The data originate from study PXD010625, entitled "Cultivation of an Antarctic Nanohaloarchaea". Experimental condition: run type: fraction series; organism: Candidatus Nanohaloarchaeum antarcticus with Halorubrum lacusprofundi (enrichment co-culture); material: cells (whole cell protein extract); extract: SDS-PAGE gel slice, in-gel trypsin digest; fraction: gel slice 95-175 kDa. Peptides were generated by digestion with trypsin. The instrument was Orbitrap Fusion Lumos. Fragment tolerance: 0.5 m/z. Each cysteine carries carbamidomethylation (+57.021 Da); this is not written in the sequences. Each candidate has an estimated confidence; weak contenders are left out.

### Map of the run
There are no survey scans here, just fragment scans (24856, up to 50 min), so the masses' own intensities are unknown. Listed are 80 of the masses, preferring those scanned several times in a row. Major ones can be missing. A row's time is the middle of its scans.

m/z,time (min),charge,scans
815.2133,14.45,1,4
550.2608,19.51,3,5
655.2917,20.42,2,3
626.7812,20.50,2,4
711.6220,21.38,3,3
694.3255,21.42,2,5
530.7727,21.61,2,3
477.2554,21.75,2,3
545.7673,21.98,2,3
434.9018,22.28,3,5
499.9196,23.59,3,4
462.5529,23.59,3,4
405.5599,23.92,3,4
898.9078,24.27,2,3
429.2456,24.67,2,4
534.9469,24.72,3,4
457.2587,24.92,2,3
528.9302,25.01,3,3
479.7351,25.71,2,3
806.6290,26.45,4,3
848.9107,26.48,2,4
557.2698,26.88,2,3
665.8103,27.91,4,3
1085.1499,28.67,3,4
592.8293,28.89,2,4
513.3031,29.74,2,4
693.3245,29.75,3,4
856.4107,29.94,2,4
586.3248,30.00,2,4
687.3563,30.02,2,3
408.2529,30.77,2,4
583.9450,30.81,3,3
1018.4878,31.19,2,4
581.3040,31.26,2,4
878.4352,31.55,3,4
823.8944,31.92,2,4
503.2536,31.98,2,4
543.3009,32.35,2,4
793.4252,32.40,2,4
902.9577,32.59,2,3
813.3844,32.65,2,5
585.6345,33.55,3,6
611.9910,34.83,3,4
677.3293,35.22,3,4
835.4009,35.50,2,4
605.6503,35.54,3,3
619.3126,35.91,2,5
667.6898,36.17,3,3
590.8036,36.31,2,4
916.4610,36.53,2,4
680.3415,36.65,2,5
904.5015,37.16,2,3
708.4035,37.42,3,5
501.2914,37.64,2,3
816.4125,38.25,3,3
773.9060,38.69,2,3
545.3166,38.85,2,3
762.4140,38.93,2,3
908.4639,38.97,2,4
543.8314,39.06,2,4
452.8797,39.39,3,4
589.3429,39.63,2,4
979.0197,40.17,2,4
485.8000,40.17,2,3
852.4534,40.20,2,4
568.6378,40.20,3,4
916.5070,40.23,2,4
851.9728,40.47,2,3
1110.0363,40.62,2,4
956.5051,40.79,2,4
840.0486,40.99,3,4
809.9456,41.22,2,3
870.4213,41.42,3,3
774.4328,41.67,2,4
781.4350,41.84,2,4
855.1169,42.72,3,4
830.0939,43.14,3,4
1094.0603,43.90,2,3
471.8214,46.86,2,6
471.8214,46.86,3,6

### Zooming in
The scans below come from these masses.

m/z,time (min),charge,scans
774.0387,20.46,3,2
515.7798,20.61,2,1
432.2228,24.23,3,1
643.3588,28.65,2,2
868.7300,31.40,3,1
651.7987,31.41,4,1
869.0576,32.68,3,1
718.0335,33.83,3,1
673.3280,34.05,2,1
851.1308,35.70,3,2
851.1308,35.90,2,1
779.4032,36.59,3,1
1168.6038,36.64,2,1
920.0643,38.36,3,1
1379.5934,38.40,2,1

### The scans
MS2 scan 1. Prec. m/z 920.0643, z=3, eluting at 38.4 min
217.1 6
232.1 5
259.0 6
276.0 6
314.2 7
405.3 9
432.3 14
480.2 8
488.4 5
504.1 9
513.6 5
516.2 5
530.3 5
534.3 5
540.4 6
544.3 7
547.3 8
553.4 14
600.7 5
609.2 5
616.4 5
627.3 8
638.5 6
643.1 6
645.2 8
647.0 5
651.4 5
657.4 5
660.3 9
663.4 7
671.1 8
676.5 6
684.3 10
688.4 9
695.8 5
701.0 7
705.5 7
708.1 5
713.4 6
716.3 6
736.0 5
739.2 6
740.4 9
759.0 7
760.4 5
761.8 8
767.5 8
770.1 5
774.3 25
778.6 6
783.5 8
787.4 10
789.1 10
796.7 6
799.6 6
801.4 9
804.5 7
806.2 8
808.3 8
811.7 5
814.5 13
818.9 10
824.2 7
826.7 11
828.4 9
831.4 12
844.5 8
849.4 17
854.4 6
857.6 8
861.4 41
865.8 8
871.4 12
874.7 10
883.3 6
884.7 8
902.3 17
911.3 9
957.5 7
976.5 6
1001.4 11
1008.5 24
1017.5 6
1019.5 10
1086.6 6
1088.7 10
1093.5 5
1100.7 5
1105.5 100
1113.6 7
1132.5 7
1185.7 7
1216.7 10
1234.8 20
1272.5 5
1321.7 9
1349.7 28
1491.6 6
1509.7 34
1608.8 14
Best candidate: ESDTTEWSTIVCDEPFSNLDAEGR
Est. probability: 99%
Assignments: 1105.5 y10, 861.4 y8, 1509.7 y13, 1349.7 y12, 774.3 y7, 1008.5 y9, 1234.8 y11, 849.4 b7, 1608.8 y14, 553.4 y10^2, 432.3 y4, 831.4 b7-18, 1019.5 b9-18, 1216.7 y11-18, 405.3 a4, 660.3 y6, 547.3 y5, 645.2 b6-18, 844.5 y8-17, 705.5 b12^2, 314.2 b3-18, 663.4 b6, 1132.5 b10-18, 217.1 b2, 232.1 y2, 534.3 b5, 516.2 b5-18, 530.3 y5-17

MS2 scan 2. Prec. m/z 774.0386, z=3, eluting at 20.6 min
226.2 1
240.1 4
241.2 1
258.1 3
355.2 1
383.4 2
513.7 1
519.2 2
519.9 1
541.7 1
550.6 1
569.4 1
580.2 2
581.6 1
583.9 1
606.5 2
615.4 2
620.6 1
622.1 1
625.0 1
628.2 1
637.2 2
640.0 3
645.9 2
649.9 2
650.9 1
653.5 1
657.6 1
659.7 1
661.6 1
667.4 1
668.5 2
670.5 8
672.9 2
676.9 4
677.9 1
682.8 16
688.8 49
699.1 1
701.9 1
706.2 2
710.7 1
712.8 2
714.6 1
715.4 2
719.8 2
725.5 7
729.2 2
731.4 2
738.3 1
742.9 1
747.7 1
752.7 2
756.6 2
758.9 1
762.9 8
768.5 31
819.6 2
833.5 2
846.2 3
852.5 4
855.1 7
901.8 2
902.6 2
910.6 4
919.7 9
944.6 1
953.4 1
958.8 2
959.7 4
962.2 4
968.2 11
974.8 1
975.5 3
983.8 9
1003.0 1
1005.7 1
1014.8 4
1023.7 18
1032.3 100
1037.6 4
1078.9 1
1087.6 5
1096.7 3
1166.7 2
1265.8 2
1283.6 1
Best candidate: EQPQEASREVEGQSPNRHNK
Est. probability: 99%
Assignments: 1032.3 y18^2, 688.8 y18^3, 682.8 y18-18^3 or y18-17^3, 919.7 y16^2, 983.8 y17^2, 855.1 y15^2, 240.1 b2-18, 962.2 b17^2, 910.6 y16-18^2, 852.5 y7, 258.1 b2

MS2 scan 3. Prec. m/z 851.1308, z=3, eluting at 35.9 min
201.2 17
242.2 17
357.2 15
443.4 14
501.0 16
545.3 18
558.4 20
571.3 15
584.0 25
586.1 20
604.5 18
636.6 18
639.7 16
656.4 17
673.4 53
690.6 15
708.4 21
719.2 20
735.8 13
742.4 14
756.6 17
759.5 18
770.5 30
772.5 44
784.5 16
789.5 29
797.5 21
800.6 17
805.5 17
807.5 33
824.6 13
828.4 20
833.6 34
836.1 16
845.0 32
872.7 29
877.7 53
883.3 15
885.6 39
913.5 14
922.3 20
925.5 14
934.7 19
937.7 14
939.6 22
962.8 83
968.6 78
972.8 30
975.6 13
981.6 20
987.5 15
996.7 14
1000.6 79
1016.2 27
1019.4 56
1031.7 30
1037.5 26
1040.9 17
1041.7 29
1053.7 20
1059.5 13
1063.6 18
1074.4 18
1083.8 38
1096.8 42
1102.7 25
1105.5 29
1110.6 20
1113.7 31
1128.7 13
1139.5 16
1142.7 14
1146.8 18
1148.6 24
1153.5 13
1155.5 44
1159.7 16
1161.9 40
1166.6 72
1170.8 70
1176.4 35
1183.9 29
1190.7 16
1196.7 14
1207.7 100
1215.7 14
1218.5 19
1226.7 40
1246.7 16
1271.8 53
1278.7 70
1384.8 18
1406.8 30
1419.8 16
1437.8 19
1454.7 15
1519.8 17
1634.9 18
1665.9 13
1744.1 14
Best candidate: IQVEHTVTEELTGIDIVKEQLR picked at isotope +1
Est. probability: 99%
Assignments: 1000.6 y8, 1166.6 b10, 1170.8 y10, 1271.8 y11, 673.4 y5, 772.5 y6, 1155.5 y20^2, 885.6 y7, 833.6 b15^2, 807.5 b7, 845.0 precursor-18^3, 1113.7 y9, 972.8 y17^2, 789.5 b7-18, 872.7 y15^2, 1105.5 y19^2, 1037.5 b9, 584.0 b10^2, 1148.6 b10-18, 939.6 b17^2, 708.4 b6, 922.3 y16^2, 586.1 y10^2, 1437.8 b13, 1384.8 y12, 636.6 y11^2, 545.3 y4, 242.2 b2, 656.4 y5-17, 501.0 y8^2, 1744.1 y15, 443.4 y7^2, 1665.9 b15, 824.6 b15-18^2

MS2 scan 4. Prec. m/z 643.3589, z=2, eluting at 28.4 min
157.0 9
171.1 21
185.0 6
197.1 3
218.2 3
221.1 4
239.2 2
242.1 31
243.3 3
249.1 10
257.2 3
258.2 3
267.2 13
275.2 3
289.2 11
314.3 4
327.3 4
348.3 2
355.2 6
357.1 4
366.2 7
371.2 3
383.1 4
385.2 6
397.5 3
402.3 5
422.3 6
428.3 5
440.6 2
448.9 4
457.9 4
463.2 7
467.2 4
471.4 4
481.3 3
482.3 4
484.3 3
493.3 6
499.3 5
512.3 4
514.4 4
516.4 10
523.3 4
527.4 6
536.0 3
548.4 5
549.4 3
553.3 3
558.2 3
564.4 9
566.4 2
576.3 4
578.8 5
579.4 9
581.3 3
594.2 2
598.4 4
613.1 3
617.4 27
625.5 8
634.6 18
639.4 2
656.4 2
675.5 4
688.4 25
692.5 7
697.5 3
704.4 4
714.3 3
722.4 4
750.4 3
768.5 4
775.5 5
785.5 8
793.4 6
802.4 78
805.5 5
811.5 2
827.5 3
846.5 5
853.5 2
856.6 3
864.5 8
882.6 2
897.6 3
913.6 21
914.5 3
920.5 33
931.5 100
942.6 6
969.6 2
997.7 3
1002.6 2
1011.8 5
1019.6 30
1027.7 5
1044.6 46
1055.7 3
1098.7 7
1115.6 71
Best candidate: AVALENATNLAAK
Est. probability: 99%
Assignments: 931.5 y9, 802.4 y8, 1115.6 y11, 1044.6 y10, 242.1 b3, 617.4 y6, 688.4 y7, 913.6 y9-18, 171.1 b2, 634.6 precursor-18^2, 289.2 y3, 516.4 y5, 785.5 y8-17, 355.2 b4, 385.2 y4-17, 402.3 y4, 499.3 y5-17, 598.4 b6, 327.3 a4, 484.3 b5, 218.2 y2, 581.3 b6-17

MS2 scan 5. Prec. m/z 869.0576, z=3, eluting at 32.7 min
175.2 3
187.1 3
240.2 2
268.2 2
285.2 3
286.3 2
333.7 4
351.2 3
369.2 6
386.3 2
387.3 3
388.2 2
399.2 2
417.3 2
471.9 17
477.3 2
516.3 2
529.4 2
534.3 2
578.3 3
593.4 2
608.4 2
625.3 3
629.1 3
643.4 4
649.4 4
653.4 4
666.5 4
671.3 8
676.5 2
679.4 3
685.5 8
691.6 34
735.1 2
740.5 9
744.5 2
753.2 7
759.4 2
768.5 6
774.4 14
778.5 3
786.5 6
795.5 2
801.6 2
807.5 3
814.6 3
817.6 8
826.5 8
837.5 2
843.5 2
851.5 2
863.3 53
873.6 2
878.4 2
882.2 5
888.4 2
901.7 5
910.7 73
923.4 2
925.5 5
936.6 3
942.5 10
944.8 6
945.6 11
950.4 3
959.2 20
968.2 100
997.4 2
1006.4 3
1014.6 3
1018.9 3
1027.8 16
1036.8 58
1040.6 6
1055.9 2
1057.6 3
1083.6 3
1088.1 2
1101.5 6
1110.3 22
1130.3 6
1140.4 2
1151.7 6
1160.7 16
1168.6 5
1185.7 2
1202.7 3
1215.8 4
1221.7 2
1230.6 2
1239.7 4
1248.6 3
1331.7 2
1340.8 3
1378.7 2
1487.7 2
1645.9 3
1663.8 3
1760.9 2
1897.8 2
Best candidate: EGVTFHN[Deamidated]GEEFTAQDFEATYRR
Est. probability: 99%
Assignments: 968.2 y16^2, 910.7 y15^2, 1036.8 y17^2, 863.3 precursor-18^3, 691.6 y17^3, 1110.3 y18^2, 959.2 y16-18^2, 471.9 y7^2, 1160.7 y19^2, 1027.8 y17-18^2 or y17-17^2, 774.4 y19^3, 942.5 y7, 740.5 y18^3, 817.6 y13^2, 826.5 b8-17 or y21^3, 685.5 y17-18^3, 671.3 b6, 753.2 y12^2, 1040.6 y8-17, 786.5 b7, 1101.5 b10, 1151.7 y19-18^2, 369.2 b4-18, 925.5 y7-17, 1168.6 y9-17, 882.2 y14^2, 653.4 b6-18, 1239.7 y10-17, 643.4 a6, 649.4 y5-17, 333.7 y5^2, 1663.8 b15, 679.4 y11^2, 778.5 y6-17, 175.2 y1, 1083.6 b10-18, 1057.6 y8, 387.3 b4, 1248.6 b11, 187.1 b2, 629.1 y10^2, 1185.7 y9, 593.4 y9^2, 268.2 b3-18, 534.3 b5, 795.5 y6

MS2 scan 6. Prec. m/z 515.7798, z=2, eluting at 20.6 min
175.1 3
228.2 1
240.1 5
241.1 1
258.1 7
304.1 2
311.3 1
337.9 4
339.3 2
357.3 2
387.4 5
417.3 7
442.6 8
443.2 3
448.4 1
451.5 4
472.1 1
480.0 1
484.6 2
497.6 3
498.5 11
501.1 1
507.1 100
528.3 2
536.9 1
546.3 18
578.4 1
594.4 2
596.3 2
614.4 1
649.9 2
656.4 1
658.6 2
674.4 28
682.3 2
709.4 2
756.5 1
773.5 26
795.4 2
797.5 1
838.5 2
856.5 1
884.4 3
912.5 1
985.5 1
Best candidate: EQVKEIER
Est. probability: 99%
Assignments: 507.1 precursor-18^2, 674.4 y5, 773.5 y6, 546.3 y4, 417.3 y3, 258.1 b2, 387.4 y6^2, 240.1 b2-18, 451.5 y7^2, 337.9 y5^2, 175.1 y1, 884.4 y7-17, 596.3 b5-18

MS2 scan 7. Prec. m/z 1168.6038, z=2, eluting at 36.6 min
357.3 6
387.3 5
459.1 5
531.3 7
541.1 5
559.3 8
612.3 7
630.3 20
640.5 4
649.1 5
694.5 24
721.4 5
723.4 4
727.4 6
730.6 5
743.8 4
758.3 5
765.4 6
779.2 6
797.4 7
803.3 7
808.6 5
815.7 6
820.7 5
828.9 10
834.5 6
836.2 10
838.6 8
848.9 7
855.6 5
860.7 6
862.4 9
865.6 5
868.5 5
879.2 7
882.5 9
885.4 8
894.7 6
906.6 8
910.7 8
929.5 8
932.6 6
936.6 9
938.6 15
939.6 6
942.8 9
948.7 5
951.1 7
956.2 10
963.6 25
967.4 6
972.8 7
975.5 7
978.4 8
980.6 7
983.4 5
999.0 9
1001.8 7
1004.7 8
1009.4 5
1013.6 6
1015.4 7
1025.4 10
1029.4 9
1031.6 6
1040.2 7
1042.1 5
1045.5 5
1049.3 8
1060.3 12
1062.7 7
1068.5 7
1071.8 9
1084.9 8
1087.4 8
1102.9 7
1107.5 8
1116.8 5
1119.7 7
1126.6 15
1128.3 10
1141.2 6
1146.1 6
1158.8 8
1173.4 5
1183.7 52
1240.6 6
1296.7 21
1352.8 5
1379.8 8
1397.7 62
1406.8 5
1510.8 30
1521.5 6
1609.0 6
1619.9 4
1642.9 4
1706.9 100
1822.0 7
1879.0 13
Best candidate: VKETGDPVITIGYGPDFCVLR
Est. probability: 99%
Assignments: 1706.9 y15, 1397.7 y12, 1183.7 y10, 1510.8 y13, 963.6 y8, 694.5 y5, 1296.7 y11, 630.3 b6, 1126.6 y9, 1879.0 y17, 1025.4 b19^2, 906.6 y7, 1379.8 y12-18, 612.3 b6-18, 1822.0 y16, 727.4 b7, 357.3 b3, 939.6 b9, 808.6 b8-18, 387.3 y3, 1642.9 b16

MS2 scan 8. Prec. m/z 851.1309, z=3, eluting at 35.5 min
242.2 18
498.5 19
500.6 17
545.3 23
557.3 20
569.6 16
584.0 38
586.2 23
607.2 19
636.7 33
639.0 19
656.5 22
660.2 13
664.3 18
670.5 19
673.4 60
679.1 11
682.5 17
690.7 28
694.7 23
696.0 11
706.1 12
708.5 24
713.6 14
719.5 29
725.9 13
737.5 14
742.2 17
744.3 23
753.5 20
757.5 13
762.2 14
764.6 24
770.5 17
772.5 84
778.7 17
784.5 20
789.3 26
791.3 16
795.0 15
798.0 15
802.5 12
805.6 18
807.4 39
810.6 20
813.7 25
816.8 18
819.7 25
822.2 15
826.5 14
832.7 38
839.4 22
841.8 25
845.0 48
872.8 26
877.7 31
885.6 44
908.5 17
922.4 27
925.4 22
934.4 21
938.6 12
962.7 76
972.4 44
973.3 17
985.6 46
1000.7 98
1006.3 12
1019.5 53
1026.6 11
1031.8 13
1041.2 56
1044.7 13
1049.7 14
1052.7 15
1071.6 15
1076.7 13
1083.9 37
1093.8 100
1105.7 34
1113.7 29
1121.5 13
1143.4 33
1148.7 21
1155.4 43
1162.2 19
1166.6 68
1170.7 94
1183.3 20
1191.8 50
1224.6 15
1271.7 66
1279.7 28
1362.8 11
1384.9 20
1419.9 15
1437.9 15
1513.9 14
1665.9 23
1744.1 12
Best candidate: IQVEHTVTEELTGIDIVKEQLR picked at isotope +1
Est. probability: 99%
Assignments: 1000.7 y8, 1170.7 y10, 772.5 y6, 1166.6 b10, 1271.7 y11, 673.4 y5, 1041.2 y18^2, 1019.5 b9-18, 845.0 precursor-18^3, 885.6 y7, 972.4 y17^2, 1155.4 y20^2, 807.4 b7, 584.0 b10^2, 1105.7 y19^2, 636.7 y11^2, 1113.7 y9, 719.5 b13^2, 1279.7 b11, 872.8 y15^2, 708.5 b6, 1665.9 b15, 694.7 y18^3, 545.3 y4, 557.3 y9^2, 1384.9 y12, 607.2 b5, 242.2 b2, 908.5 b8, 822.2 y14^2, 1437.9 b13, 1513.9 y13, 757.5 y13^2, 1744.1 y15, 1362.8 b12-18

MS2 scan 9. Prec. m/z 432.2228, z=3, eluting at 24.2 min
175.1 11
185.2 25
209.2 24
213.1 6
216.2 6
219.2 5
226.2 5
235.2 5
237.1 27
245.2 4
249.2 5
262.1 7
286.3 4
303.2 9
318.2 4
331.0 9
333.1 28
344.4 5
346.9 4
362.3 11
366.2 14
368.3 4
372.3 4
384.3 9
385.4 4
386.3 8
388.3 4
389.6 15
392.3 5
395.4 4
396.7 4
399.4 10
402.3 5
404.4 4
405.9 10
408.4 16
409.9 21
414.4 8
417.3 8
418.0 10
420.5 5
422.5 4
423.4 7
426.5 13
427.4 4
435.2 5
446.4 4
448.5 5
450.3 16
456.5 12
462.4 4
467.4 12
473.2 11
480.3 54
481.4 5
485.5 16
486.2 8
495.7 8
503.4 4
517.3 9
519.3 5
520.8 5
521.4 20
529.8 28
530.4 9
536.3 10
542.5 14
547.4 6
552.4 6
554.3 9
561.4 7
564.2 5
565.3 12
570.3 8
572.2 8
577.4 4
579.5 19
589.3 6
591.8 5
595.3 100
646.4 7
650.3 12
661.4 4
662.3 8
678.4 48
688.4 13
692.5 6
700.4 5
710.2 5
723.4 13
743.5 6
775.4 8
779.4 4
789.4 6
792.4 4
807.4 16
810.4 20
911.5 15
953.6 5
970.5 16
Best candidate: HVFTSKDFASR
Est. probability: 99%
Assignments: 595.3 y5, 480.3 y4, 529.8 y9^2, 333.1 y3, 237.1 b2, 209.2 a2, 810.4 y7, 579.5 y10^2, 408.4 b7^2, 911.5 y8, 366.2 b3-18, 426.5 precursor-18^3, 723.4 y6, 456.5 y8^2, 362.3 y6^2, 175.1 y1, 405.9 y7^2, 399.4 b7-18^2, 554.3 b5-18, 384.3 b3, 517.3 b9^2, 262.1 y2, 219.2 b2-18, 481.4 y4 M+1, 700.4 b6, 245.2 y2-17

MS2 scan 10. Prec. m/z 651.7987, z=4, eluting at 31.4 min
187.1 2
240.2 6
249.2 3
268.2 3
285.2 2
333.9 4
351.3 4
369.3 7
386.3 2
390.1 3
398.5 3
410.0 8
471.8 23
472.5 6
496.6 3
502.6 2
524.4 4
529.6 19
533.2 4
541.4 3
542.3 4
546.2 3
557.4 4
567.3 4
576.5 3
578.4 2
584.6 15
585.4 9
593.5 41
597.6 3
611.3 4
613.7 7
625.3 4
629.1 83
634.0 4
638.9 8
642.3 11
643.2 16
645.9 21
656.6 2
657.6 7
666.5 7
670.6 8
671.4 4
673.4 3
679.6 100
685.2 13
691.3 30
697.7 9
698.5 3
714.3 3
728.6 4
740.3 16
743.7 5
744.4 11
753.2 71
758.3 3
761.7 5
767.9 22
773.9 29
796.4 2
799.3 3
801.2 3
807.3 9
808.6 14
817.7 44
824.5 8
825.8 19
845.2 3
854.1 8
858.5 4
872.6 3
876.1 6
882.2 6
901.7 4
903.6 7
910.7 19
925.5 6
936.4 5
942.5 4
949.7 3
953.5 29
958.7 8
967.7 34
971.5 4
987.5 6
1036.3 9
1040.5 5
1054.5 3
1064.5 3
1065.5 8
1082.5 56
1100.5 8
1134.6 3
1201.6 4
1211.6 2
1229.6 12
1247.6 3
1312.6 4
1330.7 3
Compared with scan 5, this peptide measures about 0.99 Da lighter. Recurring here: scan 5's y12^2, y13^2, y15^2, y16^2, y17^2, y17^3, y18^3 and y19^3.
Best candidate: EGVTFHNGEEFTAQDFEATYRR
Est. probability: 99%
Assignments: 679.6 y11^2, 629.1 y10^2, 753.2 y12^2, 1082.5 b10-18, 817.7 y13^2, 593.5 y9^2, 967.7 y16^2, 691.3 y17^3, 773.9 y19^3, 953.5 b9-18, 471.8 y7^2, 910.7 y15^2, 529.6 y8^2, 825.8 y21^3, 740.3 y18^3, 808.6 y13-18^2, 1036.3 y17^2, 824.5 b8-18, 666.5 y5, 942.5 y7, 971.5 b9, 1247.6 b11, 187.1 b2

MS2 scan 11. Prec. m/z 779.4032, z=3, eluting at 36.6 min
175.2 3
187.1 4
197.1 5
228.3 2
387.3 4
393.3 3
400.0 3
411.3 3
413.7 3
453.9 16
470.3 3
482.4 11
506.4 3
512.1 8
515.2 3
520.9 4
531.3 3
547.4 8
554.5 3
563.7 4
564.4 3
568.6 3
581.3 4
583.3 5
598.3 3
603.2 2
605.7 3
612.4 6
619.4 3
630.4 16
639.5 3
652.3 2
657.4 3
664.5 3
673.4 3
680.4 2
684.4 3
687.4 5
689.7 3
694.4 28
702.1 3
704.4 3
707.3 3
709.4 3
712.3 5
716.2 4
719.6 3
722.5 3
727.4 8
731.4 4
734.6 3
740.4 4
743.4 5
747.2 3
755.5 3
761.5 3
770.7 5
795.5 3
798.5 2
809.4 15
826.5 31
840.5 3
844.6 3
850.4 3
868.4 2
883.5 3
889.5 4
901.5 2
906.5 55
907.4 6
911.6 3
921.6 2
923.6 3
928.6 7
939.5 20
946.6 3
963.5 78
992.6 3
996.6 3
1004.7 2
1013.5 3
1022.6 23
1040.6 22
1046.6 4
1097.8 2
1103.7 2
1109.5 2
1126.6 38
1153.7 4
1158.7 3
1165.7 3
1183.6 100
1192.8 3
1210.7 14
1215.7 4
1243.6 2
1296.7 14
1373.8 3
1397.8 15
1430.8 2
The same neutral mass as scan 7, in a different charge state and at about the same time. Shared peaks include scan 7's y3, y5, y7, y8, y9, y10, y11 and y12.
Best candidate: VKETGDPVITIGYGPDFCVLR
Est. probability: 99%
Assignments: 1183.6 y10, 963.5 y8, 906.5 y7, 1126.6 y9, 826.5 b8, 694.4 y5, 1022.6 b10-18, 1040.6 b10, 939.5 b9, 630.4 b6, 453.9 y7^2, 1397.8 y12, 809.4 y6, 1210.7 b12, 1296.7 y11, 482.4 y8^2, 727.4 b7, 547.4 y4, 907.4 y7 M+1, 612.4 b6-18, 687.4 b13^2, 520.9 b10^2, 387.3 y3, 1153.7 b11, 1373.8 b13, 175.2 y1, 709.4 b7-18, 228.3 b2, 1430.8 b14

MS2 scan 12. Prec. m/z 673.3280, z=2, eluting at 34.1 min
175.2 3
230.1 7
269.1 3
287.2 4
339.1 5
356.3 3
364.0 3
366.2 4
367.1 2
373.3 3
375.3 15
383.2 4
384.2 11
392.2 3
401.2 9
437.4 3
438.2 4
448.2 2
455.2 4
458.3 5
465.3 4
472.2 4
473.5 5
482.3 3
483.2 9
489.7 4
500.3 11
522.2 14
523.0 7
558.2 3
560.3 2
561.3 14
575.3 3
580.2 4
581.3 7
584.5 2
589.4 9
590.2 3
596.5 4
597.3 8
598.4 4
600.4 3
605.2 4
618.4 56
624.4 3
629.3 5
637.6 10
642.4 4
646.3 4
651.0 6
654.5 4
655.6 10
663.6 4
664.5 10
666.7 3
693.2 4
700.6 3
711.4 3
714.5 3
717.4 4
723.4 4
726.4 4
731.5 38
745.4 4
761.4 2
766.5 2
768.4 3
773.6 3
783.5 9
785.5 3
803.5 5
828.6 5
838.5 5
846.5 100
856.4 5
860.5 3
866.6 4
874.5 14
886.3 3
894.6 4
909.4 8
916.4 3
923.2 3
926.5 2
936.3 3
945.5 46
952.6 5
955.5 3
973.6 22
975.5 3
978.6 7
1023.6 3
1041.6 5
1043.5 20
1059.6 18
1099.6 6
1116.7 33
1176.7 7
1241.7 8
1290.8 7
Best candidate: DNGNVDLGWSIR
Est. probability: 99%
Assignments: 846.5 y7, 618.4 y5, 945.5 y8, 731.5 y6, 1116.7 y10, 1059.6 y9, 375.3 y3, 561.3 y4, 500.3 b5, 384.2 b4-17, 664.5 precursor-18^2, 401.2 b4, 483.2 b5-17, 597.3 b6-18, 230.1 b2, 1099.6 y10-17, 828.6 y7-18, 472.2 a5, 287.2 b3, 383.2 b4-18, 600.4 y5-18, 768.4 b8-17, 175.2 y1, 711.4 b7-17, 714.5 y6-17, 482.3 b5-18, 785.5 b8, 269.1 b3-18

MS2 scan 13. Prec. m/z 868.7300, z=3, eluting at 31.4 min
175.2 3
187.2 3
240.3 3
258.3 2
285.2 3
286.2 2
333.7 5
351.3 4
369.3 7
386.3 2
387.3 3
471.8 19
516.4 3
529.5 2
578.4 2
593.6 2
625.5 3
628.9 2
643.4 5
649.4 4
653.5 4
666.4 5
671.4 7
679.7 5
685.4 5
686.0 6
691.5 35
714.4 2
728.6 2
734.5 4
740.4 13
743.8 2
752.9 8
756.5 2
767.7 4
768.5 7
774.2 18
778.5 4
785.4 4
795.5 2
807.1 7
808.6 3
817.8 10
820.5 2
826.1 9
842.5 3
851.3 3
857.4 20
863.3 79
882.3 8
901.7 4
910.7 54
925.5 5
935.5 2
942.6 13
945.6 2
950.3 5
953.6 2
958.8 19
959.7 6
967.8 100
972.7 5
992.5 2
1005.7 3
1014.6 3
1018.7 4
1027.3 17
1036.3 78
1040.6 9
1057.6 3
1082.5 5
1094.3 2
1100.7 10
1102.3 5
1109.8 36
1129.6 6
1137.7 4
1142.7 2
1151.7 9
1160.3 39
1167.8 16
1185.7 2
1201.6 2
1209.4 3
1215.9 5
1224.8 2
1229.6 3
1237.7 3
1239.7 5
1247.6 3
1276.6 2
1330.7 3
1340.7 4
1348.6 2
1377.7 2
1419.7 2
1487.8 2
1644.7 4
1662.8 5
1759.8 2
Same neutral mass as scan 10, at another charge and at about the same time. Shared peaks include scan 10's y12^2, y13^2, y15^2, y16^2, y17^2, y17^3, y18^3 and y21^3.
Best candidate: EGVTFHNGEEFTAQDFEATYRR
Est. probability: 99%
Assignments: 967.8 y16^2, 1036.3 y17^2, 910.7 y15^2, 1160.3 y19^2, 1109.8 y18^2, 691.5 y17^3, 471.8 y7^2, 958.8 y16-18^2 or y16-17^2, 774.2 b14^2 or y19^3, 1027.3 y17-18^2 or y17-17^2, 942.6 y7, 740.4 y18^3, 817.8 y13^2, 1100.7 y18-18^2 or b10, 826.1 y21^3, 1040.6 y8-17, 882.3 y14^2, 752.9 y12^2, 671.4 b6, 666.4 y5, 1082.5 b10-18, 1662.8 b15, 785.4 b7, 1644.7 b15-18, 842.5 b8, 387.3 b4, 187.2 b2, 175.2 y1, 1057.6 y8, 1247.6 b11, 1005.7 b18^2, 795.5 y6, 1185.7 y9, 1348.6 b12, 1419.7 b13

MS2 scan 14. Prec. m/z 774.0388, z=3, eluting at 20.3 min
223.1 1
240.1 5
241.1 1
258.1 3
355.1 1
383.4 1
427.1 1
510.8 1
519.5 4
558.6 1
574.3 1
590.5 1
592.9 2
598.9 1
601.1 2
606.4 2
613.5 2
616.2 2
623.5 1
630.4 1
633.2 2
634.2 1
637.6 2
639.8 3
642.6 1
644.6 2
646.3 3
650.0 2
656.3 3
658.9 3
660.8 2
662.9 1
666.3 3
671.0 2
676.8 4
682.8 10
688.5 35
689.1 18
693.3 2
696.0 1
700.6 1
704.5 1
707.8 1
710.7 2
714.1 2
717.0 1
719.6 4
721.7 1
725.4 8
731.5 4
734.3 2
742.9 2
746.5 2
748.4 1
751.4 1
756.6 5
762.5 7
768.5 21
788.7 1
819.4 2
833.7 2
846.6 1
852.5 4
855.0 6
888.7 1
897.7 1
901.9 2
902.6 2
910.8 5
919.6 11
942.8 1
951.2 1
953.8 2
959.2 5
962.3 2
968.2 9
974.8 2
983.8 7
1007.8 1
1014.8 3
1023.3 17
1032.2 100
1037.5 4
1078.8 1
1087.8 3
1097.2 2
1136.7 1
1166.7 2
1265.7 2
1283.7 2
Same precursor as scan 2 and at about the same time. Recurring here: that scan's b2, y7, y15^2, y16^2, y17^2, y18^2 and y18^3.
Best candidate: EQPQEASREVEGQSPNRHNK
Est. probability: 99%
Assignments: 1032.2 y18^2, 688.5 y18^3, 768.5 precursor-18^3, 689.1 y12-18^2 or y12-17^2, 1023.3 y18-18^2, 919.6 y16^2, 983.8 y17^2, 855.0 y15^2, 240.1 b2-18, 852.5 y7, 258.1 b2, 666.3 b6-17, 671.0 b12^2, 1265.7 y11

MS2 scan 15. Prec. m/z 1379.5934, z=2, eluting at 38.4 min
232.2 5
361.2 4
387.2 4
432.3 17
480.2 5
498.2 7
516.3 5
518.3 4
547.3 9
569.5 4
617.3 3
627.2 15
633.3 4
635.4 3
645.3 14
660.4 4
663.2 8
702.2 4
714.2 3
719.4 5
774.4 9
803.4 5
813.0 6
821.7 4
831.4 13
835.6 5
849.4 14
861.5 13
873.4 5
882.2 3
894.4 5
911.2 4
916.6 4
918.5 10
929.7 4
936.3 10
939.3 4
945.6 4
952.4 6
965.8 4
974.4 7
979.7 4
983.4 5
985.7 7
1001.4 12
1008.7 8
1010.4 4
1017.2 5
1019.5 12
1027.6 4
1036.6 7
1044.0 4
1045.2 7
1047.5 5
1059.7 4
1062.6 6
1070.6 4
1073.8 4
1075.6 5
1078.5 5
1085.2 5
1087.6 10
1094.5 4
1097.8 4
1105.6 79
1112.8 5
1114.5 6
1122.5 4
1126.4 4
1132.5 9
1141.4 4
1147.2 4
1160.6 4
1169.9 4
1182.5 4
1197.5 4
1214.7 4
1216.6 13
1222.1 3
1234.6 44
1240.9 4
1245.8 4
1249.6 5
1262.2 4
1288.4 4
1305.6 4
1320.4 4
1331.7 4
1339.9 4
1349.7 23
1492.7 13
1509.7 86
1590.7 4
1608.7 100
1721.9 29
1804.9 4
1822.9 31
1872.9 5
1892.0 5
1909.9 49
The same neutral mass as scan 1, at another charge and at about the same time. Shared peaks include that scan's y6, y7, y8, y10, y11, y12, y13 and y14.
Best candidate: ESDTTEWSTIVCDEPFSNLDAEGR
Est. probability: 99%
Assignments: 1608.7 y14, 1509.7 y13, 1105.6 y10, 1909.9 y17, 1234.6 y11, 1822.9 y16, 1721.9 y15, 1349.7 y12, 432.3 y4, 645.3 b6-18, 849.4 b7, 1492.7 y13-17, 831.4 b7-18, 1216.6 y11-18, 861.5 y8, 1019.5 b9-18, 936.3 b8, 1087.6 y10-18, 918.5 b8-18, 774.4 y7, 547.3 y5, 1132.5 b10-18, 663.2 b6, 516.3 b5-18, 1249.6 b11, 232.2 y2, 1331.7 y12-18, 1590.7 y14-18, 660.4 y6, 361.2 y3, 1122.5 a10, 1804.9 y16-18

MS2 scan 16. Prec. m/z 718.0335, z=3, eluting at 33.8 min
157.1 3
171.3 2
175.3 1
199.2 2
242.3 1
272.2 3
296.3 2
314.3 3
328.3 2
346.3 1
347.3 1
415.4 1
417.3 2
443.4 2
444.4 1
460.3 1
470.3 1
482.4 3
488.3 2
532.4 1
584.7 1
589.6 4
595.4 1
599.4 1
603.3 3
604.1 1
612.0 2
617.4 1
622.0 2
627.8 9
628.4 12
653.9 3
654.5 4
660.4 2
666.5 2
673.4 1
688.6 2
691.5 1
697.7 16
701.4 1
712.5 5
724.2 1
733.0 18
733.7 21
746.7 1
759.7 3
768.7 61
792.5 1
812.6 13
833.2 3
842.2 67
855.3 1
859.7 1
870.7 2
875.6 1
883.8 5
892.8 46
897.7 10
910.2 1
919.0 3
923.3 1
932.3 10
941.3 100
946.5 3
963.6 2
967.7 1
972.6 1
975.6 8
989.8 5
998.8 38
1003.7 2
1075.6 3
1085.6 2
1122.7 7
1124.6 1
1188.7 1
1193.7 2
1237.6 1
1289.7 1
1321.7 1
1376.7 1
Best candidate: GVDPTFAASTLESTTTEIRR
Est. probability: 99%
Assignments: 941.3 y17^2, 842.2 y15^2, 768.7 y14^2, 892.8 y16^2, 998.8 y18^2, 733.0 y13^2, 697.7 y12^2, 932.3 y17-18^2 or y17-17^2, 627.8 y17^3, 272.2 b3, 946.5 y8-17, 653.9 y11^2, 482.4 y8^2, 603.3 y10^2, 1075.6 y9-17, 314.3 y2-17, 963.6 y8

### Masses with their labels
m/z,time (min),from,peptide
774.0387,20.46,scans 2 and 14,EQPQEASREVEGQSPNRHNK
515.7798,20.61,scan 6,EQVKEIER
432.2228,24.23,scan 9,HVFTSKDFASR
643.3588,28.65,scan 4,AVALENATNLAAK
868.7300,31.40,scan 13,EGVTFHNGEEFTAQDFEATYRR
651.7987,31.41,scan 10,EGVTFHNGEEFTAQDFEATYRR
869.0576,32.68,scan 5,EGVTFHN[Deamidated]GEEFTAQDFEATYRR
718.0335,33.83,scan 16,GVDPTFAASTLESTTTEIRR
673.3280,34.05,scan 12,DNGNVDLGWSIR
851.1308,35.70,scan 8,IQVEHTVTEELTGIDIVKEQLR picked at isotope +1
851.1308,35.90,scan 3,IQVEHTVTEELTGIDIVKEQLR picked at isotope +1
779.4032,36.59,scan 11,VKETGDPVITIGYGPDFCVLR
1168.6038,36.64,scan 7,VKETGDPVITIGYGPDFCVLR
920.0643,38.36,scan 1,ESDTTEWSTIVCDEPFSNLDAEGR
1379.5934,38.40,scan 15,ESDTTEWSTIVCDEPFSNLDAEGR